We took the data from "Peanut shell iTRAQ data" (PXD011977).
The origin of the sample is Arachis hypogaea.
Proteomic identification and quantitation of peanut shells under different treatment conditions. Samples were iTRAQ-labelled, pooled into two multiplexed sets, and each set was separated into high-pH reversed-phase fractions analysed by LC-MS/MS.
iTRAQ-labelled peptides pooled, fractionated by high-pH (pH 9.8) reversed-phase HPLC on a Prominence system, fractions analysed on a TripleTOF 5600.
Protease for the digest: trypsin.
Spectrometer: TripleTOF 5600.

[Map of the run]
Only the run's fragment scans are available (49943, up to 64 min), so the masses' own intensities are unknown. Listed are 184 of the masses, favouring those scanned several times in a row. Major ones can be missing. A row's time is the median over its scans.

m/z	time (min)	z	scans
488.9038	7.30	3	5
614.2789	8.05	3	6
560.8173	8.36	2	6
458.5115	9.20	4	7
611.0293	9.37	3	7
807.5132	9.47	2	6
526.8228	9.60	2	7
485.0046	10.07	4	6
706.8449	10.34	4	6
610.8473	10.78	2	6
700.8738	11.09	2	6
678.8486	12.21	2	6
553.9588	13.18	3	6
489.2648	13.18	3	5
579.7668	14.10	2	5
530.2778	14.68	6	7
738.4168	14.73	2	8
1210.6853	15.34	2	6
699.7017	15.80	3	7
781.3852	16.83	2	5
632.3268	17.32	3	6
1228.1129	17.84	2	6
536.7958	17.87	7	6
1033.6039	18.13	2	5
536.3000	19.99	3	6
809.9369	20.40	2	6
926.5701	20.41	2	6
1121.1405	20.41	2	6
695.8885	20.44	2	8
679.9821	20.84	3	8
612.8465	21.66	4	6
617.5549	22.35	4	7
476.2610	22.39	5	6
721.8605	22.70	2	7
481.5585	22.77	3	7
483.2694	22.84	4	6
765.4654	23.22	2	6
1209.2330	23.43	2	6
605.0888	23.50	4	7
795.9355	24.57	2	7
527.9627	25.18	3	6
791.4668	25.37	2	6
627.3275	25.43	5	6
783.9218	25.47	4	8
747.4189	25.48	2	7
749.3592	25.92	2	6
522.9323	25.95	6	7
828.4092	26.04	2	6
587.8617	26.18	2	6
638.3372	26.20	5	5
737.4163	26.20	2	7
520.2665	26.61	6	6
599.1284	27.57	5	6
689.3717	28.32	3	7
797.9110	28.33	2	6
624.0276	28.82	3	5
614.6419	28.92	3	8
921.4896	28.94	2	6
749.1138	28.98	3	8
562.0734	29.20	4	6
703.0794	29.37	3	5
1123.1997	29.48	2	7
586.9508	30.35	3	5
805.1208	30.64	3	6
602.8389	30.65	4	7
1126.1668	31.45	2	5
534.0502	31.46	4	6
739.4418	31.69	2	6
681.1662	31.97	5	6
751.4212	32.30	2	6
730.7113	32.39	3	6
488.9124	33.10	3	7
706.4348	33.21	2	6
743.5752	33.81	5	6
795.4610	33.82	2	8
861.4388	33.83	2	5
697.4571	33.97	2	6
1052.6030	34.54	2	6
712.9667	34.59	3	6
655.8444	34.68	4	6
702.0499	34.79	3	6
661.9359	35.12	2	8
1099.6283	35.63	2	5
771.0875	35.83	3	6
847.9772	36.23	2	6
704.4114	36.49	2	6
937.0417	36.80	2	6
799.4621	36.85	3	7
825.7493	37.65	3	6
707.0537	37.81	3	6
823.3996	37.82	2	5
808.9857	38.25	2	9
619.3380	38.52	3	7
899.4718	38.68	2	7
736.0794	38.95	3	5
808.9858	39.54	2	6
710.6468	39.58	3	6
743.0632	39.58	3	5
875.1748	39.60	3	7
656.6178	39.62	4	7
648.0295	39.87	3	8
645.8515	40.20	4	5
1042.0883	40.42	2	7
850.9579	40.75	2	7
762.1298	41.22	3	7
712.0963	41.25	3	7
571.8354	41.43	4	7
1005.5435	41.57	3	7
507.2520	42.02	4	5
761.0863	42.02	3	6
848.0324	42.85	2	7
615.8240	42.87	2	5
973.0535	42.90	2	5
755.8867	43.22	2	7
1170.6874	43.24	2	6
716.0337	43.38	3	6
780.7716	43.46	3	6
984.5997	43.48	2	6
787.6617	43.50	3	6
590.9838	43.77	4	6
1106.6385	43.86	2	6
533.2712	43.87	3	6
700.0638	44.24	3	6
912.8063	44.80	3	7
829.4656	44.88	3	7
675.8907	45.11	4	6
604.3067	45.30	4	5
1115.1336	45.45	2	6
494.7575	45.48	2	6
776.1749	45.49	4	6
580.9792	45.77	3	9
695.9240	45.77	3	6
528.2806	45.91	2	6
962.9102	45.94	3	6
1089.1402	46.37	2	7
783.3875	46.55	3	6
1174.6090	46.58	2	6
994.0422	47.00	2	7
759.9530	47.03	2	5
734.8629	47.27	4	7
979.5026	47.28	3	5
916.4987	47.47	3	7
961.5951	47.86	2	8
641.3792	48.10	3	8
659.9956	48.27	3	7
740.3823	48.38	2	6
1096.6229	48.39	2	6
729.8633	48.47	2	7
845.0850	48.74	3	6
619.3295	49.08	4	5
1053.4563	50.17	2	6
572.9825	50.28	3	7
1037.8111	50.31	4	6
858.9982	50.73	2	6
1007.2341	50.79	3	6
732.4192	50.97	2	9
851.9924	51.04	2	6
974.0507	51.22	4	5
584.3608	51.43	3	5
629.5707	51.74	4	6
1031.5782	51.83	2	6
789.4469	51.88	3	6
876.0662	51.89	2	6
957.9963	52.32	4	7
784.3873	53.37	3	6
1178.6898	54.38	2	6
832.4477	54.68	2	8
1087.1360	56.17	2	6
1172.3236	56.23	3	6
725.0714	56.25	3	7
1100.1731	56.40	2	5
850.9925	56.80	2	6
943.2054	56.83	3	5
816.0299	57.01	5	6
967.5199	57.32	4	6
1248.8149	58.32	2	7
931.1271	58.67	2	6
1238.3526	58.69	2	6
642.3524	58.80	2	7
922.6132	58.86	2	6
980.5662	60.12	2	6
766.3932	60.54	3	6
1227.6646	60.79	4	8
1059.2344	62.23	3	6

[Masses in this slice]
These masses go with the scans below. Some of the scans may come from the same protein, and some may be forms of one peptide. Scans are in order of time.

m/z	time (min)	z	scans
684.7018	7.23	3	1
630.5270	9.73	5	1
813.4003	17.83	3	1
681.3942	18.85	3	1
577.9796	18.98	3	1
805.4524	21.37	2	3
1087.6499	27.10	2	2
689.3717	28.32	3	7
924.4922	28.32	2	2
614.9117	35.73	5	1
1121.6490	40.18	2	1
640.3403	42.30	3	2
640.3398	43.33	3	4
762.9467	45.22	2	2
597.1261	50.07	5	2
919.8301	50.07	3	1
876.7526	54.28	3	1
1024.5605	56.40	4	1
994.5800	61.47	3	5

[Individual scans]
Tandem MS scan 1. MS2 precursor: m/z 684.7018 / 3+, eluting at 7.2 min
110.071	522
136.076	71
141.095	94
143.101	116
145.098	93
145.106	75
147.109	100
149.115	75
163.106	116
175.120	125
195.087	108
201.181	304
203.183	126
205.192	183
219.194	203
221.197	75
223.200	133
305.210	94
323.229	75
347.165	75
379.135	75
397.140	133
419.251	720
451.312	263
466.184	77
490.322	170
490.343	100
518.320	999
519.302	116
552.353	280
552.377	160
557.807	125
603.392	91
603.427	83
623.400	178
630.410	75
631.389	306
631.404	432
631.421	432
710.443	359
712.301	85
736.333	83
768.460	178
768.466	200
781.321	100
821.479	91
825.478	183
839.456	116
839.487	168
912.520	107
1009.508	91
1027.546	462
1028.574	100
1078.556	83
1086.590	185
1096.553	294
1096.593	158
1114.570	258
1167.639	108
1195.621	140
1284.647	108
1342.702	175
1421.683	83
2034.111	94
Peptide: (+304.21)-NVIHGSDSVESATK(+304.21)
Conf.: confident
Protein: Nucleoside diphosphate kinase (Ahy_A09g045992, Q45W80)
Interpreted peaks: 110.071 Imm-H, 195.087 int. HG, 305.210 whole tag, 419.251 b1, 451.312 y1, 490.322 a2, 518.320 b2, 552.353 y2, 623.400 y3, 631.404 b3, 710.443 y4, 768.466 b4, 821.479 y5-H2O, 825.478 b5, 839.487 y5, 912.520 b6, 1027.546 b7, 1096.553 b8-H2O, 1114.570 b8, 1195.621 b9-H2O, 1284.647 y10, 1342.702 b10, 1421.683 y11

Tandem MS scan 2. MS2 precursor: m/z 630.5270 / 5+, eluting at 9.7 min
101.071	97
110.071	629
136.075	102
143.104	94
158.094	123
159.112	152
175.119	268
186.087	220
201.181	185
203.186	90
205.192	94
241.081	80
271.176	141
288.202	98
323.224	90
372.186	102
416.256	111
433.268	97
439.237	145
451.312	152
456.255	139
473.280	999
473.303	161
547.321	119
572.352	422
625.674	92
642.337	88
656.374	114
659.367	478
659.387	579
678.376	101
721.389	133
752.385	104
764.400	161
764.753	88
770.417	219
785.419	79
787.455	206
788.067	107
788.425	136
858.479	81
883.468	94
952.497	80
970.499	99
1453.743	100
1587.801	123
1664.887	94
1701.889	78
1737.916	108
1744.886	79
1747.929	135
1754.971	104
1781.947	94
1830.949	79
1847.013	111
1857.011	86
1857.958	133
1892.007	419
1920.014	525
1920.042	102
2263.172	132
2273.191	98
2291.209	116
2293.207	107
Peptide: (+304.21)-QNHTYRPNRPLTHIEEAQSVGQLR
Conf.: confident
Protein: ubiquitinyl hydrolase 1 (Ahy_A07g031608, A0A445C4I0)
Interpreted peaks: 101.071 Imm-Q, 110.071 Imm-H, 136.075 Imm-Y, 158.094 y1-NH3, 175.119 y1, 186.087 int. GQ, 271.176 y2-NH3, 288.202 y2, 372.186 int. QSVG, 416.256 y3, 433.268 b1, 439.237 b8+++, 456.255 y4-NH3, 473.280 y4, 547.321 b2, 572.352 y5, 656.374 a3, 659.387 y6, 678.376 b14+++, 721.389 b15+++, 764.400 b16+++, 770.417 y7-NH3, 785.419 b4, 787.455 y7, 788.067 b17+++, 858.479 y8, 883.468 b12-NH3++, 970.499 y9-NH3, 1453.743 b9-H2O, 1664.887 b11-NH3, 1920.014 b13, 2273.191 b16-H2O, 2291.209 b16

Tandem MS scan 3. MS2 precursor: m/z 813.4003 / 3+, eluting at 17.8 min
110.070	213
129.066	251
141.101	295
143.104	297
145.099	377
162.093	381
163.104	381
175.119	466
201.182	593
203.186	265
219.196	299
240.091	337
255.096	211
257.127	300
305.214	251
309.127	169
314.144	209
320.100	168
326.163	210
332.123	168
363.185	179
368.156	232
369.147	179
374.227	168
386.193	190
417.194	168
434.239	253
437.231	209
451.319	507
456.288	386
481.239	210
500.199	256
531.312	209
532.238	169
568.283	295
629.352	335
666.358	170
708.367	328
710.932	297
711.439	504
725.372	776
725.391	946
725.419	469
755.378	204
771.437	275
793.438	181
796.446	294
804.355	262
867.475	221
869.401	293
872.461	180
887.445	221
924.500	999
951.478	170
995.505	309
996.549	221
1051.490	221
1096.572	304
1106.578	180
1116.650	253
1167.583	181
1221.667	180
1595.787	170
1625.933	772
Peptide: (+42.01)-MEQQQLQQSGAATAGAAPPVEGAR
Conf.: fairly confident
Protein: Zinc finger CCCH domain-containing protein (Ahy_Scaffold1g106674, A0A444WR77)
Interpreted peaks: 175.119 y1, 434.239 y9++, 708.367 y7-NH3, 725.391 y7, 796.446 y8, 867.475 y9, 924.500 y10, 995.505 y21-H2O++, 1096.572 y12

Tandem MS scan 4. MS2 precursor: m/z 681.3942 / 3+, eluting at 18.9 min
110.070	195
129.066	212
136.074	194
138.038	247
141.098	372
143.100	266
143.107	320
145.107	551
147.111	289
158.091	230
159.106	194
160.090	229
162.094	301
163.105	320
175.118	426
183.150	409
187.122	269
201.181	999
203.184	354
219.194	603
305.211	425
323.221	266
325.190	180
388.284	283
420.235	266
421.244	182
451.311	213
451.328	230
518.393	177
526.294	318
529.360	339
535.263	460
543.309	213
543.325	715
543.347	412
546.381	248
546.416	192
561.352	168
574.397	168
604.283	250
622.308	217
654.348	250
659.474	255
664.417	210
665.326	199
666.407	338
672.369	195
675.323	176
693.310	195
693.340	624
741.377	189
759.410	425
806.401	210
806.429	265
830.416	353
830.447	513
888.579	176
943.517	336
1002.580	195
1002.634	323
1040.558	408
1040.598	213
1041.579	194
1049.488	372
Peptide: K(+304.21)LIGATNPLASEPGTIR
Conf.: tentative
Could also be: (+304.21)-KLIGATNPLASEPGTIR, doubtful
Too few site-determining ions to place the modification firmly.
Protein: Nucleoside diphosphate kinase (Ahy_A09g045992, Q45W80)
Interpreted peaks (top candidate): 158.091 y1-NH3, 175.118 y1, 305.211 whole tag, 518.393 a2, 526.294 y5-NH3, 529.360 b2-NH3, 543.325 y5, 546.381 b2, 654.348 y6-H2O, 659.474 b3, 672.369 y6, 741.377 y7-H2O, 759.410 y7, 830.447 y8, 888.579 b6, 943.517 y9, 1002.634 b7, 1040.558 y10

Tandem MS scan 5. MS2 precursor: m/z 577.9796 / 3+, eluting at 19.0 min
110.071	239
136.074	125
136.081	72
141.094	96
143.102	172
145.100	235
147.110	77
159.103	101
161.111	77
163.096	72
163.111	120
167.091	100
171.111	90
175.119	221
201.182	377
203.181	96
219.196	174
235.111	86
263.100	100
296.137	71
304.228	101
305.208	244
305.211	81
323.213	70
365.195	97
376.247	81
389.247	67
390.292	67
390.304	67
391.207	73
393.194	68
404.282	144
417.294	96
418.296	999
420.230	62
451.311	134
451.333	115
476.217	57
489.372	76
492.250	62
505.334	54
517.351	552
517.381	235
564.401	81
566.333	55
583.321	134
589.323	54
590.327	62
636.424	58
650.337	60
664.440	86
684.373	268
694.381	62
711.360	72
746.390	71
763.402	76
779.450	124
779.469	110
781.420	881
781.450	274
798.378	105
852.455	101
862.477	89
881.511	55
Peptide: (+304.21)-IVFDTAPTGHTLR
Conf.: confident
Protein: ArsA/GET3 Anion-transporting ATPase-like domain-containing protein (Ahy_A02g006124, A0A445E8S0)
Interpreted peaks: 110.071 Imm-H, 175.119 y1, 305.211 whole tag, 389.247 y3, 390.304 a1, 418.296 b1, 489.372 a2, 517.351 b2, 583.321 y5, 636.424 a3, 664.440 b3, 684.373 y6, 763.402 y7-H2O, 779.469 b4, 781.420 y7, 852.455 y8, 862.477 b5-H2O

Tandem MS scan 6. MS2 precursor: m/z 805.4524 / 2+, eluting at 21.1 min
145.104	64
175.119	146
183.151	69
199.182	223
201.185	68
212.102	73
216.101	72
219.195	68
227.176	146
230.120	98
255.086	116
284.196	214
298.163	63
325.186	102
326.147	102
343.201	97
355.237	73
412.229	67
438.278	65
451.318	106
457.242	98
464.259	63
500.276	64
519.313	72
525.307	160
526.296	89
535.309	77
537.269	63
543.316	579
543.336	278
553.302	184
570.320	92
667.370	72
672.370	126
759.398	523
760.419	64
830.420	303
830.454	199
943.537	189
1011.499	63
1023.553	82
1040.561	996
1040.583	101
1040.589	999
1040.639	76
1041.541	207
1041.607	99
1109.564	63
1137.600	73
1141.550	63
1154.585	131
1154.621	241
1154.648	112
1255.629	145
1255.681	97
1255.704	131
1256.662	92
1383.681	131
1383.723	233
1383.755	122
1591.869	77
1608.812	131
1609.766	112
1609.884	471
Peptide: LIGATNPLASEPGTIR
Conf.: confident
Protein: Nucleoside diphosphate kinase (Ahy_A09g045992, Q45W80)
Interpreted peaks: 175.119 y1, 199.182 a2, 227.176 b2, 284.196 b3, 325.186 int. NPL, 355.237 b4, 438.278 b5-H2O, 525.307 y5-H2O, 526.296 y5-NH3, 543.316 y5, 553.302 b6-NH3, 570.320 b6, 667.370 b7, 672.370 y6, 759.398 y7, 830.420 y8, 943.537 y9, 1023.553 y10-NH3, 1040.583 y10, 1137.600 y11-NH3, 1154.621 y11, 1255.681 y12, 1383.723 y14, 1609.884 prec

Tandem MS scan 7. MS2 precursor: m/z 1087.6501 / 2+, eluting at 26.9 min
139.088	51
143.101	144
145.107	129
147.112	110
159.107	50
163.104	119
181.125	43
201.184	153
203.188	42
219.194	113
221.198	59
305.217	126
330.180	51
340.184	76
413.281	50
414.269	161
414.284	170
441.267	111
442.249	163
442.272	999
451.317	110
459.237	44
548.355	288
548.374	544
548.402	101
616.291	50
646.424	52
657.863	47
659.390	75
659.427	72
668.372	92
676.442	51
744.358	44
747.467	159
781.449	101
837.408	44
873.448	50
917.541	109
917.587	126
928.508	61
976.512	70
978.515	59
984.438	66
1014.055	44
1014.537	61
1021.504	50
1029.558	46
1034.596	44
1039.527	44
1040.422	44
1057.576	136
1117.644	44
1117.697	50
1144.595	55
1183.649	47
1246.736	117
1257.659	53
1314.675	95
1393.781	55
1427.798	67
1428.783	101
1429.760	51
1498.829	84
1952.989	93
Peptide: (+304.21)-HPELFESLGIAQPK(+304.21)
Conf.: confident
Protein: AAA+ ATPase domain-containing protein (Ahy_A04g021650, A0A445DL53)
Interpreted peaks: 414.269 a1, 442.272 b1, 451.317 y1, 548.374 y2, 657.863 b9++, 659.390 y3-NH3, 668.372 b3, 676.442 y3, 747.467 y4, 781.449 b4, 917.587 y6, 928.508 b5, 1057.576 b6, 1117.697 y8, 1144.595 b7, 1246.736 y9, 1257.659 b8, 1314.675 b9, 1393.781 y10, 1427.798 b10, 1498.829 b11

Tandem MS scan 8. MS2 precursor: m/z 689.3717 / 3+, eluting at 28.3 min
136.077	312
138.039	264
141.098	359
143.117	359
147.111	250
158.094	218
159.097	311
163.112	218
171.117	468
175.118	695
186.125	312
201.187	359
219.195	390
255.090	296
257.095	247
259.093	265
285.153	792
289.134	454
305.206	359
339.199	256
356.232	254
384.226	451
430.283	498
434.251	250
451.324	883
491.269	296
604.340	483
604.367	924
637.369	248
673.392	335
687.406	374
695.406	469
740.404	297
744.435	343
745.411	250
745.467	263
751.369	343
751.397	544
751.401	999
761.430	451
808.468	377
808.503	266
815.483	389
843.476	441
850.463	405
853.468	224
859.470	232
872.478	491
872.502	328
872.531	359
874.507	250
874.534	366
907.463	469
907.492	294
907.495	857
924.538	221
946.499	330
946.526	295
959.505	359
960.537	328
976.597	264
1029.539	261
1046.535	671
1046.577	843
Peptide: (+304.21)-EGLM(+15.99)VGISSGANTVAALR
Conf.: confident
Protein: Cysteine synthase (Ahy_B04g072149, A0A444ZMJ6)
Interpreted peaks: 158.094 y1-NH3, 175.118 y1, 430.283 y4, 434.251 b1, 491.269 b2, 604.367 b3, 744.435 y7, 751.397 b4, 815.483 y8, 850.463 b5, 872.502 y9, 907.492 b6, 1029.539 y11-NH3, 1046.577 y11

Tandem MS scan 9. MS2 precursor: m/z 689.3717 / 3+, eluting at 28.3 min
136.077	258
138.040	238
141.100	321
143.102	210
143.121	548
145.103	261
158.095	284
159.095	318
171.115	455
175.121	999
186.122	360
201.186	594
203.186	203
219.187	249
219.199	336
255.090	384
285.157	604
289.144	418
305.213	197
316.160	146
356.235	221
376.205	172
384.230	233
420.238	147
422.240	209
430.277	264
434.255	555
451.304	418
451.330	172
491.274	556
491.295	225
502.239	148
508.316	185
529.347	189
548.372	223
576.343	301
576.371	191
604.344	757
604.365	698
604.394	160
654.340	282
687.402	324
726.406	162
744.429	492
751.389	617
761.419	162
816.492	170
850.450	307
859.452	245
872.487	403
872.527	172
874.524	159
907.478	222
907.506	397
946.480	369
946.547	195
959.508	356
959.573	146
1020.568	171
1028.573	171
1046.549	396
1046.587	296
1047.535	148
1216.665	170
The same precursor as scan 8 and at about the same time. The peaks in common include that scan's b3, b4, b5, b6, y1, y4, y7 and y9.
Peptide: (+304.21)-EGLM(+15.99)VGISSGANTVAALR
Conf.: confident
Protein: Cysteine synthase (Ahy_B04g072149, A0A444ZMJ6)
Interpreted peaks: 158.095 y1-NH3, 175.121 y1, 305.213 whole tag, 430.277 y4, 434.255 b1, 491.274 b2, 529.347 y5, 576.371 a3, 604.365 b3, 744.429 y7, 751.389 b4, 850.450 b5, 872.487 y9, 907.478 b6, 959.508 y10, 1020.568 b7, 1046.549 y11, 1216.665 y13

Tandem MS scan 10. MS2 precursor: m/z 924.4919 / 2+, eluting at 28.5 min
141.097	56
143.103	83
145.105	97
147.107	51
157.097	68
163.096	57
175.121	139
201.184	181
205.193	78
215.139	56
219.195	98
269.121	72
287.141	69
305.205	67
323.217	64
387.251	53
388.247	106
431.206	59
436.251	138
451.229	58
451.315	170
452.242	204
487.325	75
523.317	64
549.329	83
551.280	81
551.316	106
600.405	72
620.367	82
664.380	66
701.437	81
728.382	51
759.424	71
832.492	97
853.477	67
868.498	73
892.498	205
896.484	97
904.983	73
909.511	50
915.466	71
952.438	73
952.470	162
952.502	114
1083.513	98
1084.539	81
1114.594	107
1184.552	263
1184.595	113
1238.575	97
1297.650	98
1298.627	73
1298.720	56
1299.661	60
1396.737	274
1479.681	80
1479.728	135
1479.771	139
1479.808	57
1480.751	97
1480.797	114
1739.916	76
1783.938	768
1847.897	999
Peptide: (+304.21)-M(+15.99)VLTMPSYTSLER
Conf.: confident
Protein: Cysteine synthase (Ahy_B04g072149, A0A444ZMJ6)
Interpreted peaks: 175.121 y1, 452.242 b1, 523.317 a2, 551.316 b2, 600.405 b3-CH4SO, 832.492 b5-CH4SO, 868.498 a5, 896.484 b5, 915.466 prec-H2O++, 952.470 y8, 1083.513 y9, 1184.552 y10, 1297.650 y11, 1396.737 y12, 1480.797 b11-CH4SO

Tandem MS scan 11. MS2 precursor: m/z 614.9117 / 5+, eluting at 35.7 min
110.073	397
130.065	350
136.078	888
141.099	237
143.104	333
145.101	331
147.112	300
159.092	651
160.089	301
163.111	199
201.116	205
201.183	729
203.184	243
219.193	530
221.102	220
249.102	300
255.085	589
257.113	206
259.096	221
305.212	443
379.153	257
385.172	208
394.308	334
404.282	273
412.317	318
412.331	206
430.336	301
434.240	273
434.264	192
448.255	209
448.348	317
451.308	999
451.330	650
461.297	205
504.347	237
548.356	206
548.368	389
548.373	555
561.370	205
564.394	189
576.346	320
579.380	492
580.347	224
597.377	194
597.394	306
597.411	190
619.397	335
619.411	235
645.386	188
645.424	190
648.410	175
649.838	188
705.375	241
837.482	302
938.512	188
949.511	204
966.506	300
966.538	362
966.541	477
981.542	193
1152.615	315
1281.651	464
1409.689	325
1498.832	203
Peptide: (+304.21)-RDVYGAWEQYLGLEHTDNAPK(+304.21)
Conf.: confident
Protein: ubiquitinyl hydrolase 1 (Ahy_A07g031608, A0A445C4I0)
Interpreted peaks: 110.073 Imm-H, 136.078 Imm-Y, 159.092 Imm-W, 305.212 whole tag, 448.255 b5++, 548.356 a2, 548.373 y2, 576.346 b2, 619.411 y3, 705.375 b9++, 949.511 y6, 966.538 b6, 1152.615 b7, 1281.651 b8, 1409.689 b9, 1498.832 y11

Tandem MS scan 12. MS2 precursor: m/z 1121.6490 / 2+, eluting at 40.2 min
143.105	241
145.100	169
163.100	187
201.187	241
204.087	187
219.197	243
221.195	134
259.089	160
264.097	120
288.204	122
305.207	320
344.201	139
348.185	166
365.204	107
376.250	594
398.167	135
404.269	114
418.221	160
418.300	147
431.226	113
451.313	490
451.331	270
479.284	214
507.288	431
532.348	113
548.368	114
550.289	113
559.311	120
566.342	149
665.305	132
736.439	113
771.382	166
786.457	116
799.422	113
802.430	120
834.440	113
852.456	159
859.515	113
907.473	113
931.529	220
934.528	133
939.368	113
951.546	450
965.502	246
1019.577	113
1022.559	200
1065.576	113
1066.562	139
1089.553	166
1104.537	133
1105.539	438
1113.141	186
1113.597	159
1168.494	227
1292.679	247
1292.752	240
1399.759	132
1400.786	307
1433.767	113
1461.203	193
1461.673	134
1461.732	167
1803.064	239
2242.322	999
Peptide: (+304.21)-AMPTFVLLNGGTAVDK(+304.21)
Conf.: confident
Protein: Thioredoxin domain-containing protein (Ahy_B08g093147, A0A444Y5J4)
Interpreted peaks: 376.250 b1, 451.313 y1, 507.288 b2, 566.342 y2, 736.439 y4, 834.440 b5-H2O, 852.456 b5, 934.528 y7-NH3, 951.546 b6, 1065.576 y8, 1113.141 prec-NH3++

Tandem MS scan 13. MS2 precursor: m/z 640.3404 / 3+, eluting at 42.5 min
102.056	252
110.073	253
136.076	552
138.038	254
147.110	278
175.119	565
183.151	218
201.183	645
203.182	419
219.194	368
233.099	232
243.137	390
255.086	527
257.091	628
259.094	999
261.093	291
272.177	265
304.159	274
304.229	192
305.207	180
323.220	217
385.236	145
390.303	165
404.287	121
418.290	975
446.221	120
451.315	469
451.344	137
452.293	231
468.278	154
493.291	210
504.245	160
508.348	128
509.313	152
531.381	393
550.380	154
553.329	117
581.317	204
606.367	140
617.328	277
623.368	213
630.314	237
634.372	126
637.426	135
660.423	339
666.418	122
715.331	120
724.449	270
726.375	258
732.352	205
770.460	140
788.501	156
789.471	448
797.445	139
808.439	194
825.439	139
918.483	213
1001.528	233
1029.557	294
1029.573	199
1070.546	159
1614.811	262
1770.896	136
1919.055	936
Peptide: (+304.21)-LLEEEIRDLAEER
Conf.: confident
Protein: S5 DRBM domain-containing protein (Ahy_A04g020076, A0A445DH39)
Interpreted peaks: 102.056 Imm-E, 175.119 y1, 304.159 y2, 390.303 a1, 418.290 b1, 504.245 y4, 531.381 b2, 617.328 y5, 630.314 y10++, 660.423 b3, 715.331 y6-NH3, 732.352 y6, 789.471 b4, 808.439 b11++, 1001.528 y8

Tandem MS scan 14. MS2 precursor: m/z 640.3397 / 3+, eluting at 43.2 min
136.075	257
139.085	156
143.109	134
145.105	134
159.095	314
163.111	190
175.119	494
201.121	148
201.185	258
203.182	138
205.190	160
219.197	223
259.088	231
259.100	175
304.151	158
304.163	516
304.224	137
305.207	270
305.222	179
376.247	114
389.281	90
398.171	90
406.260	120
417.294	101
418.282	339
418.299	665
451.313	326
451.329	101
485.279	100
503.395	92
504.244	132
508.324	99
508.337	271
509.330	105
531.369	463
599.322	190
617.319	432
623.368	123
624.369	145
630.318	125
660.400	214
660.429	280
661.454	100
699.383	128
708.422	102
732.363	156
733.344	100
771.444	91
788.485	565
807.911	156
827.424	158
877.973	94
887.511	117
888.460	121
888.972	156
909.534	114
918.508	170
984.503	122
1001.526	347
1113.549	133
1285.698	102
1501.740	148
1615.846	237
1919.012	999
The same precursor as scan 13. Recurring here: scan 13's b3, y1, y2, y4, y5, y6, y8 and y10++.
Peptide: (+304.21)-LLEEEIRDLAEER
Conf.: confident
Protein: S5 DRBM domain-containing protein (Ahy_A04g020076, A0A445DH39)
Interpreted peaks: 175.119 y1, 304.163 y2, 418.299 b1, 503.395 a2, 504.244 y4, 599.322 y5-H2O, 617.319 y5, 630.318 y10++, 660.429 b3, 732.363 y6, 771.444 b4-H2O, 888.460 y7, 918.508 b5, 984.503 y8-NH3, 1001.526 y8, 1113.549 y9-NH3, 1285.698 b8-NH3, 1501.740 y12

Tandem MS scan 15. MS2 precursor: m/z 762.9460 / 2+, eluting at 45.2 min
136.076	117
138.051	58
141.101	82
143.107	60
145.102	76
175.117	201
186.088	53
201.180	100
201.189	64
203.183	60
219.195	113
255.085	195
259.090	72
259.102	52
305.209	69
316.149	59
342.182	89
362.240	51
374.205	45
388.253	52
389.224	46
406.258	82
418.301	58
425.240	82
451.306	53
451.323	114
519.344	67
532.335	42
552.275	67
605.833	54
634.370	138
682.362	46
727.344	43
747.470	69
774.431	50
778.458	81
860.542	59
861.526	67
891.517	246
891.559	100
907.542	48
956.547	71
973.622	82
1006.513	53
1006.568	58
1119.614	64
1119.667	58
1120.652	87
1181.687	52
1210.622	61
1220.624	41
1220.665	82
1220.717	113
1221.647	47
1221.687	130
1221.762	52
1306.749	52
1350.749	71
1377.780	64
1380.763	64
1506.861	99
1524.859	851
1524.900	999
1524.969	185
Peptide: (+304.21)-TIDILLYVDR
Conf.: confident
Protein: AIG1-type G domain-containing protein (Ahy_A06g029802, A0A445CUB1)
Interpreted peaks: 136.076 Imm-Y, 175.117 y1, 406.258 b1, 519.344 b2, 552.275 y4, 634.370 b3, 747.470 b4, 778.458 y6, 860.542 b5, 891.517 y7, 973.622 b6, 1006.568 y8, 1524.900 prec

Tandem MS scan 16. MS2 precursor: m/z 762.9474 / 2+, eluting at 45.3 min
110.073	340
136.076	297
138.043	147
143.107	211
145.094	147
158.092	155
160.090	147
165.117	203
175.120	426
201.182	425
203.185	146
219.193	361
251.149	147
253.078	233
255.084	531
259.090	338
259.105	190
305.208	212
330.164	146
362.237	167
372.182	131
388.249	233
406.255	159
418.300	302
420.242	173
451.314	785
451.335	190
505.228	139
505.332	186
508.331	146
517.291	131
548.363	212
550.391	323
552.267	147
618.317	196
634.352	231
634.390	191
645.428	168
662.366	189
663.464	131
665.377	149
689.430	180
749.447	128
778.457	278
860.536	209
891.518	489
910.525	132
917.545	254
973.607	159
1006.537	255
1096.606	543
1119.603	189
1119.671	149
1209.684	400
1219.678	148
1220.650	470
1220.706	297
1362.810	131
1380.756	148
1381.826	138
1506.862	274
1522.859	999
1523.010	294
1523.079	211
The same precursor as scan 15 and at about the same time. The peaks in common include that scan's b1, b5, b6, y1, y4, y6 and y7.
Peptide: (+304.21)-TIDILLYVDR
Conf.: confident
Protein: AIG1-type G domain-containing protein (Ahy_A06g029802, A0A445CUB1)
Interpreted peaks: 136.076 Imm-Y, 158.092 y1-NH3, 175.120 y1, 305.208 whole tag, 372.182 y3-NH3, 406.255 b1, 552.267 y4, 634.352 b3, 778.457 y6, 860.536 b5, 891.518 y7, 973.607 b6, 1006.537 y8

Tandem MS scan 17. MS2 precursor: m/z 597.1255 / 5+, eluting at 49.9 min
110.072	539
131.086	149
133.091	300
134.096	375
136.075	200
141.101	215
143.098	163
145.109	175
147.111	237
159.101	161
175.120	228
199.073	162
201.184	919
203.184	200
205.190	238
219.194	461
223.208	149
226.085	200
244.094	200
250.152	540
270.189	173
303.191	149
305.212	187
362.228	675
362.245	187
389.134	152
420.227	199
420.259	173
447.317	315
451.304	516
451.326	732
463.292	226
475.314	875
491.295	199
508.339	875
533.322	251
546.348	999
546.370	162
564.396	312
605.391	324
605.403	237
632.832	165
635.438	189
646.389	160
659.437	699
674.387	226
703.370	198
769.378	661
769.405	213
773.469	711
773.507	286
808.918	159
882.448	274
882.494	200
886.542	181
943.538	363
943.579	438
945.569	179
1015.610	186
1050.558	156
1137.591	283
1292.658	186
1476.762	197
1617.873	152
Peptide: (+304.21)-GIALNLENENVGIVVFGSDTAIK(+304.21)
Conf.: fairly confident
Protein: ATP synthase subunit alpha (atp1, A0A8F2YUP9)
Interpreted peaks: 305.212 whole tag, 362.228 b1, 447.317 a2, 451.326 y1, 475.314 b2, 546.348 b3, 564.396 y2, 635.438 y3, 659.437 b4, 773.469 b5, 886.542 b6, 1015.610 b7

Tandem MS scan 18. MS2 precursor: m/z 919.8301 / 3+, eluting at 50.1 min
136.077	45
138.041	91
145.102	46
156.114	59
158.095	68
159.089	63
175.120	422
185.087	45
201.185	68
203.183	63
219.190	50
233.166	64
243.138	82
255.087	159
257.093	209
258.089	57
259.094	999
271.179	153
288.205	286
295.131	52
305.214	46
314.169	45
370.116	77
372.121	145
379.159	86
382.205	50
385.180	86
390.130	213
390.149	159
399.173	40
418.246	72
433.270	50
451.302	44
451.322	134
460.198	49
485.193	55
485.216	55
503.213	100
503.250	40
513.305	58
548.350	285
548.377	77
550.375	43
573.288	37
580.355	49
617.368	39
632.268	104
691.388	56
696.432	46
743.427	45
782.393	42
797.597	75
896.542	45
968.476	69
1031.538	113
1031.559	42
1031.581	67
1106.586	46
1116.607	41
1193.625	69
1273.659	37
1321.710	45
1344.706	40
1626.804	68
Peptide: (+304.21)-QGAGGNEIIEALIANSATYEK(+304.21)
Conf.: fairly confident
Protein: tRNA (adenine(58)-N(1))-methyltransferase non-catalytic subunit TRM6 (Ahy_B06g079829, A0A444YGB8)
Interpreted peaks: 136.077 Imm-Y, 305.214 whole tag, 433.270 b1, 451.322 y1, 580.355 y2, 743.427 y3, 1031.538 b8, 1273.659 b10, 1344.706 b11

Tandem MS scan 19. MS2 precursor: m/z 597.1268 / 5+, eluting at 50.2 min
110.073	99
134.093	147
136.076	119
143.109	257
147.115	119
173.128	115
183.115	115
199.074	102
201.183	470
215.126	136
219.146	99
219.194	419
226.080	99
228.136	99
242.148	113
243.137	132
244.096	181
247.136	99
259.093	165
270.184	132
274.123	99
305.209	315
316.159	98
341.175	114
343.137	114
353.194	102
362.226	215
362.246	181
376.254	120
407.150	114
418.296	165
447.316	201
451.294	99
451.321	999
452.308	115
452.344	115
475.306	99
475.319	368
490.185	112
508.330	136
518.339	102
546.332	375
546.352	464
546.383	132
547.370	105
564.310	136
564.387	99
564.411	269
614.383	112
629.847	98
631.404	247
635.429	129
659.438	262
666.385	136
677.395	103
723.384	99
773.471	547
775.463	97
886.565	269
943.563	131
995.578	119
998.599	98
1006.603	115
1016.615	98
The same precursor as scan 17 and at about the same time. Shared peaks include that scan's b2, b3, b4, b5, y1 and y3.
Peptide: (+304.21)-GIALNLENENVGIVVFGSDTAIK(+304.21)
Conf.: fairly confident
Protein: ATP synthase subunit alpha (atp1, A0A8F2YUP9)
Interpreted peaks: 447.316 a2, 451.321 y1, 475.319 b2, 546.352 b3, 547.370 y2-NH3, 564.411 y2, 635.429 y3, 659.438 b4, 773.471 b5, 886.565 b6, 995.578 y7, 998.599 b7-NH3

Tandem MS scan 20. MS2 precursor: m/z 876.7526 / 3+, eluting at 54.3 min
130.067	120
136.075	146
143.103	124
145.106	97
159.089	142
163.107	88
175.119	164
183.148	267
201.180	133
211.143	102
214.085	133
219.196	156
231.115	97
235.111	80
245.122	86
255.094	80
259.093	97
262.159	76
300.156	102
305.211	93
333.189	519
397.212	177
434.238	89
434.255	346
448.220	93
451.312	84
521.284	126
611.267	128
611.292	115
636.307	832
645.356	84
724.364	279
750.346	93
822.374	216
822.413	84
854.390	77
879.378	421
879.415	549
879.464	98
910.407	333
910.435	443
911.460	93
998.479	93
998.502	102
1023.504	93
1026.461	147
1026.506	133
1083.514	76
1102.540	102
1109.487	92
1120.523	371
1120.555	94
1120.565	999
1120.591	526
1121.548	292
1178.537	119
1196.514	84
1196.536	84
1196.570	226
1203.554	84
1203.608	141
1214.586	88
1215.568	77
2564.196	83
Peptide: (+304.21)-ESDWGFTSFM(+15.99)PLGELYDASR
Conf.: confident
Protein: ubiquitinyl hydrolase 1 (Ahy_A07g031608, A0A445C4I0)
Interpreted peaks: 136.075 Imm-Y, 159.089 Imm-W, 175.119 y1, 183.148 int. PL-CO, 211.143 int. PL, 245.122 y2-NH3, 300.156 int. LGE, 305.211 whole tag, 333.189 y3, 434.255 b1, 448.220 y4, 521.284 b2, 611.267 y5, 636.307 b3, 724.364 y6, 879.415 b5, 910.435 y8, 1023.504 y9, 1102.540 y10-H2O, 1120.565 y10, 1196.536 b8-H2O, 1203.608 y11-CH4SO, 1214.586 b8

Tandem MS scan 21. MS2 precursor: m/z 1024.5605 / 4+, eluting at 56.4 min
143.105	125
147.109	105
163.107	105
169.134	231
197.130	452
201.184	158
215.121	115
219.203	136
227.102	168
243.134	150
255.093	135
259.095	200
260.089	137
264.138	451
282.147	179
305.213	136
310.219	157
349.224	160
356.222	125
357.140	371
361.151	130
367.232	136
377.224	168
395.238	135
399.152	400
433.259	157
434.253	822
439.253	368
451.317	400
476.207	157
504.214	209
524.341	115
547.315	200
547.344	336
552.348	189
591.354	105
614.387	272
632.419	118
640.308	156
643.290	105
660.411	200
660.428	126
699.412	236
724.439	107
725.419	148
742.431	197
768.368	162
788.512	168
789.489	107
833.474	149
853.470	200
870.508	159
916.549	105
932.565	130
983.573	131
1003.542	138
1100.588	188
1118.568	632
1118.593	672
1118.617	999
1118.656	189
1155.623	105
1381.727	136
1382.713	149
Peptide: (+304.21)-EILQQSDPPSIPVLELFPSGDFPEGDIQQYK(+304.21)
Conf.: fairly confident
Protein: Methionine aminopeptidase 2 (Ahy_A04g021584, A0A445DKW0)
Interpreted peaks: 260.089 int. SGD, 282.147 int. PPS, 305.213 whole tag, 357.140 int. PSGD, 399.152 int. PEGD, 434.253 b1, 439.253 int. PVLE, 451.317 y1, 547.344 b2, 614.387 y2, 632.419 a3, 660.428 b3, 699.412 int. PVLELF, 725.419 y3-NH3, 742.431 y3, 853.470 y4-NH3, 870.508 y4, 916.549 b5, 983.573 y5, 1100.588 b7-H2O, 1118.593 b7, 1155.623 y7, 1381.727 y9, 1382.713 b10-NH3

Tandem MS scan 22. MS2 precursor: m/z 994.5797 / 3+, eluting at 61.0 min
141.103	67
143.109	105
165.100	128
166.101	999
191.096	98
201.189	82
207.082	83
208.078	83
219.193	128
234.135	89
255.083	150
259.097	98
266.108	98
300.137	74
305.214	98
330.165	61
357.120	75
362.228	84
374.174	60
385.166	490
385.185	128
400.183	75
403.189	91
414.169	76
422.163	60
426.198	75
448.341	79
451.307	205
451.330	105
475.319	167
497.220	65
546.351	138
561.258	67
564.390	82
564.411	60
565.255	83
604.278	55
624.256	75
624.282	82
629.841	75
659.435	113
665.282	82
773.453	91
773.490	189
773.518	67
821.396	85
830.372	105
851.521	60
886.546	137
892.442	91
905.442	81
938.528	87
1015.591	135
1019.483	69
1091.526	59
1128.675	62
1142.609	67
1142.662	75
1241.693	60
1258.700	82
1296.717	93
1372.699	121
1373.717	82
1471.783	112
Same neutral mass as scan 19, in a different charge state, but 11 min later. The peaks in common include that scan's b2, b3, b4, b5, b6 and y2.
Peptide: (+304.21)-GIALNLENENVGIVVFGSDTAIK(+304.21)
Conf.: confident
Protein: ATP synthase subunit alpha (atp1, A0A8F2YUP9)
Interpreted peaks: 362.228 b1, 451.307 y1, 475.319 b2, 546.351 b3, 564.411 y2, 659.435 b4, 773.490 b5, 851.521 y5, 886.546 b6, 938.528 y6, 1015.591 b7, 1142.609 y8, 1241.693 y9, 1258.700 b9, 1372.699 b10, 1471.783 b11

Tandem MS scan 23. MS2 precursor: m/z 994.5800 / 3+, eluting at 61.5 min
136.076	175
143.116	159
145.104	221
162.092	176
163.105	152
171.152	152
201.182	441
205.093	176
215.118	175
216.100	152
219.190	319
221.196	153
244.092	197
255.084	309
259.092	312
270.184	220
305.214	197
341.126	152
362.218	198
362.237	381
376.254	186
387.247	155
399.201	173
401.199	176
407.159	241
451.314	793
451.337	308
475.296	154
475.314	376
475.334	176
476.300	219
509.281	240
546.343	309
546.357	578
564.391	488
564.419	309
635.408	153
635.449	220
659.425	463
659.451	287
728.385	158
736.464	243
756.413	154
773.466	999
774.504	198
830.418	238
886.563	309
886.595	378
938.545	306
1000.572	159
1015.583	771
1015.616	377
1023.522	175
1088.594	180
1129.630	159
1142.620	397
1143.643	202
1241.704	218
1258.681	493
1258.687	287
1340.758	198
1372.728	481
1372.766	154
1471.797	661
The same precursor as scan 22 and at about the same time. The peaks in common include that scan's b6, b9, b10, b11, y1, y6, y8 and y9.
Peptide: (+304.21)-GIALNLENENVGIVVFGSDTAIK(+304.21)
Conf.: confident
Protein: ATP synthase subunit alpha (atp1, A0A8F2YUP9)
Interpreted peaks: 305.214 whole tag, 362.237 b1, 401.199 int. DTAI, 451.314 y1, 475.314 b2, 546.357 b3, 564.391 y2, 635.449 y3, 659.451 b4, 773.466 b5, 886.563 b6, 938.545 y6, 1015.616 b7, 1129.630 b8, 1142.620 y8, 1241.704 y9, 1258.687 b9, 1340.758 y10, 1372.728 b10, 1471.797 b11

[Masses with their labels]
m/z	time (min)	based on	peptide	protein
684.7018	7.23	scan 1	(+304.21)-NVIHGSDSVESATK(+304.21)	Nucleoside diphosphate kinase (Q45W80)
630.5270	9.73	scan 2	(+304.21)-QNHTYRPNRPLTHIEEAQSVGQLR	ubiquitinyl hydrolase 1 (A0A445C4I0)
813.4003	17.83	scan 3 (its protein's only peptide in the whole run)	(+42.01)-MEQQQLQQSGAATAGAAPPVEGAR	Zinc finger CCCH domain-containing protein (A0A444WR77) (rests on one peptide)
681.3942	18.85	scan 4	K(+304.21)LIGATNPLASEPGTIR (site uncertain)	Nucleoside diphosphate kinase (Q45W80)
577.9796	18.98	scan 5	(+304.21)-IVFDTAPTGHTLR	ArsA/GET3 Anion-transporting ATPase-like domain-containing protein (A0A445E8S0)
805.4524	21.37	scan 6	LIGATNPLASEPGTIR	Nucleoside diphosphate kinase (Q45W80)
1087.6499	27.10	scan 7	(+304.21)-HPELFESLGIAQPK(+304.21)	AAA+ ATPase domain-containing protein (A0A445DL53)
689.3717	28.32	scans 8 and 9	(+304.21)-EGLM(+15.99)VGISSGANTVAALR	Cysteine synthase (A0A444ZMJ6)
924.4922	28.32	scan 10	(+304.21)-M(+15.99)VLTMPSYTSLER	Cysteine synthase (A0A444ZMJ6)
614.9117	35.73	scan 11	(+304.21)-RDVYGAWEQYLGLEHTDNAPK(+304.21)	ubiquitinyl hydrolase 1 (A0A445C4I0)
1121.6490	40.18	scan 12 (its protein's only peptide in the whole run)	(+304.21)-AMPTFVLLNGGTAVDK(+304.21)	Thioredoxin domain-containing protein (A0A444Y5J4) (rests on one peptide)
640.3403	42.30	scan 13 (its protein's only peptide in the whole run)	(+304.21)-LLEEEIRDLAEER	S5 DRBM domain-containing protein (A0A445DH39) (rests on one peptide)
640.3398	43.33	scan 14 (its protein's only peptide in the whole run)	(+304.21)-LLEEEIRDLAEER	S5 DRBM domain-containing protein (A0A445DH39) (rests on one peptide)
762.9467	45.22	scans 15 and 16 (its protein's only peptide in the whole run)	(+304.21)-TIDILLYVDR	AIG1-type G domain-containing protein (A0A445CUB1) (rests on one peptide)
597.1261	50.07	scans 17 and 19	(+304.21)-GIALNLENENVGIVVFGSDTAIK(+304.21)	atp1
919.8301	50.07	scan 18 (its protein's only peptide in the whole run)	(+304.21)-QGAGGNEIIEALIANSATYEK(+304.21)	tRNA (adenine(58)-N(1))-methyltransferase non-catalytic subunit TRM6 (A0A444YGB8) (rests on one peptide)
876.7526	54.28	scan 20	(+304.21)-ESDWGFTSFM(+15.99)PLGELYDASR	ubiquitinyl hydrolase 1 (A0A445C4I0)
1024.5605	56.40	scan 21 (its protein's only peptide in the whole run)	(+304.21)-EILQQSDPPSIPVLELFPSGDFPEGDIQQYK(+304.21)	Methionine aminopeptidase 2 (A0A445DKW0) (rests on one peptide)
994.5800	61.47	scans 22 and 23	(+304.21)-GIALNLENENVGIVVFGSDTAIK(+304.21)	atp1

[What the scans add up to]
- Scans 1, 4 and 6: 3 peptides of Nucleoside diphosphate kinase (Ahy_A09g045992, Q45W80). These scans cover residues 87-103 and 113-126 of its 149 residues.
- Scans 2, 11 and 20: 3 peptides of ubiquitinyl hydrolase 1 (Ahy_A07g031608, A0A445C4I0). These scans cover residues 146-165, 633-656 and 1133-1153 of its 1173 residues.
- Scans 8, 9 and 10: 2 peptides of Cysteine synthase (Ahy_B04g072149, A0A444ZMJ6). These scans cover residues 148-160 and 321-338 of its 383 residues.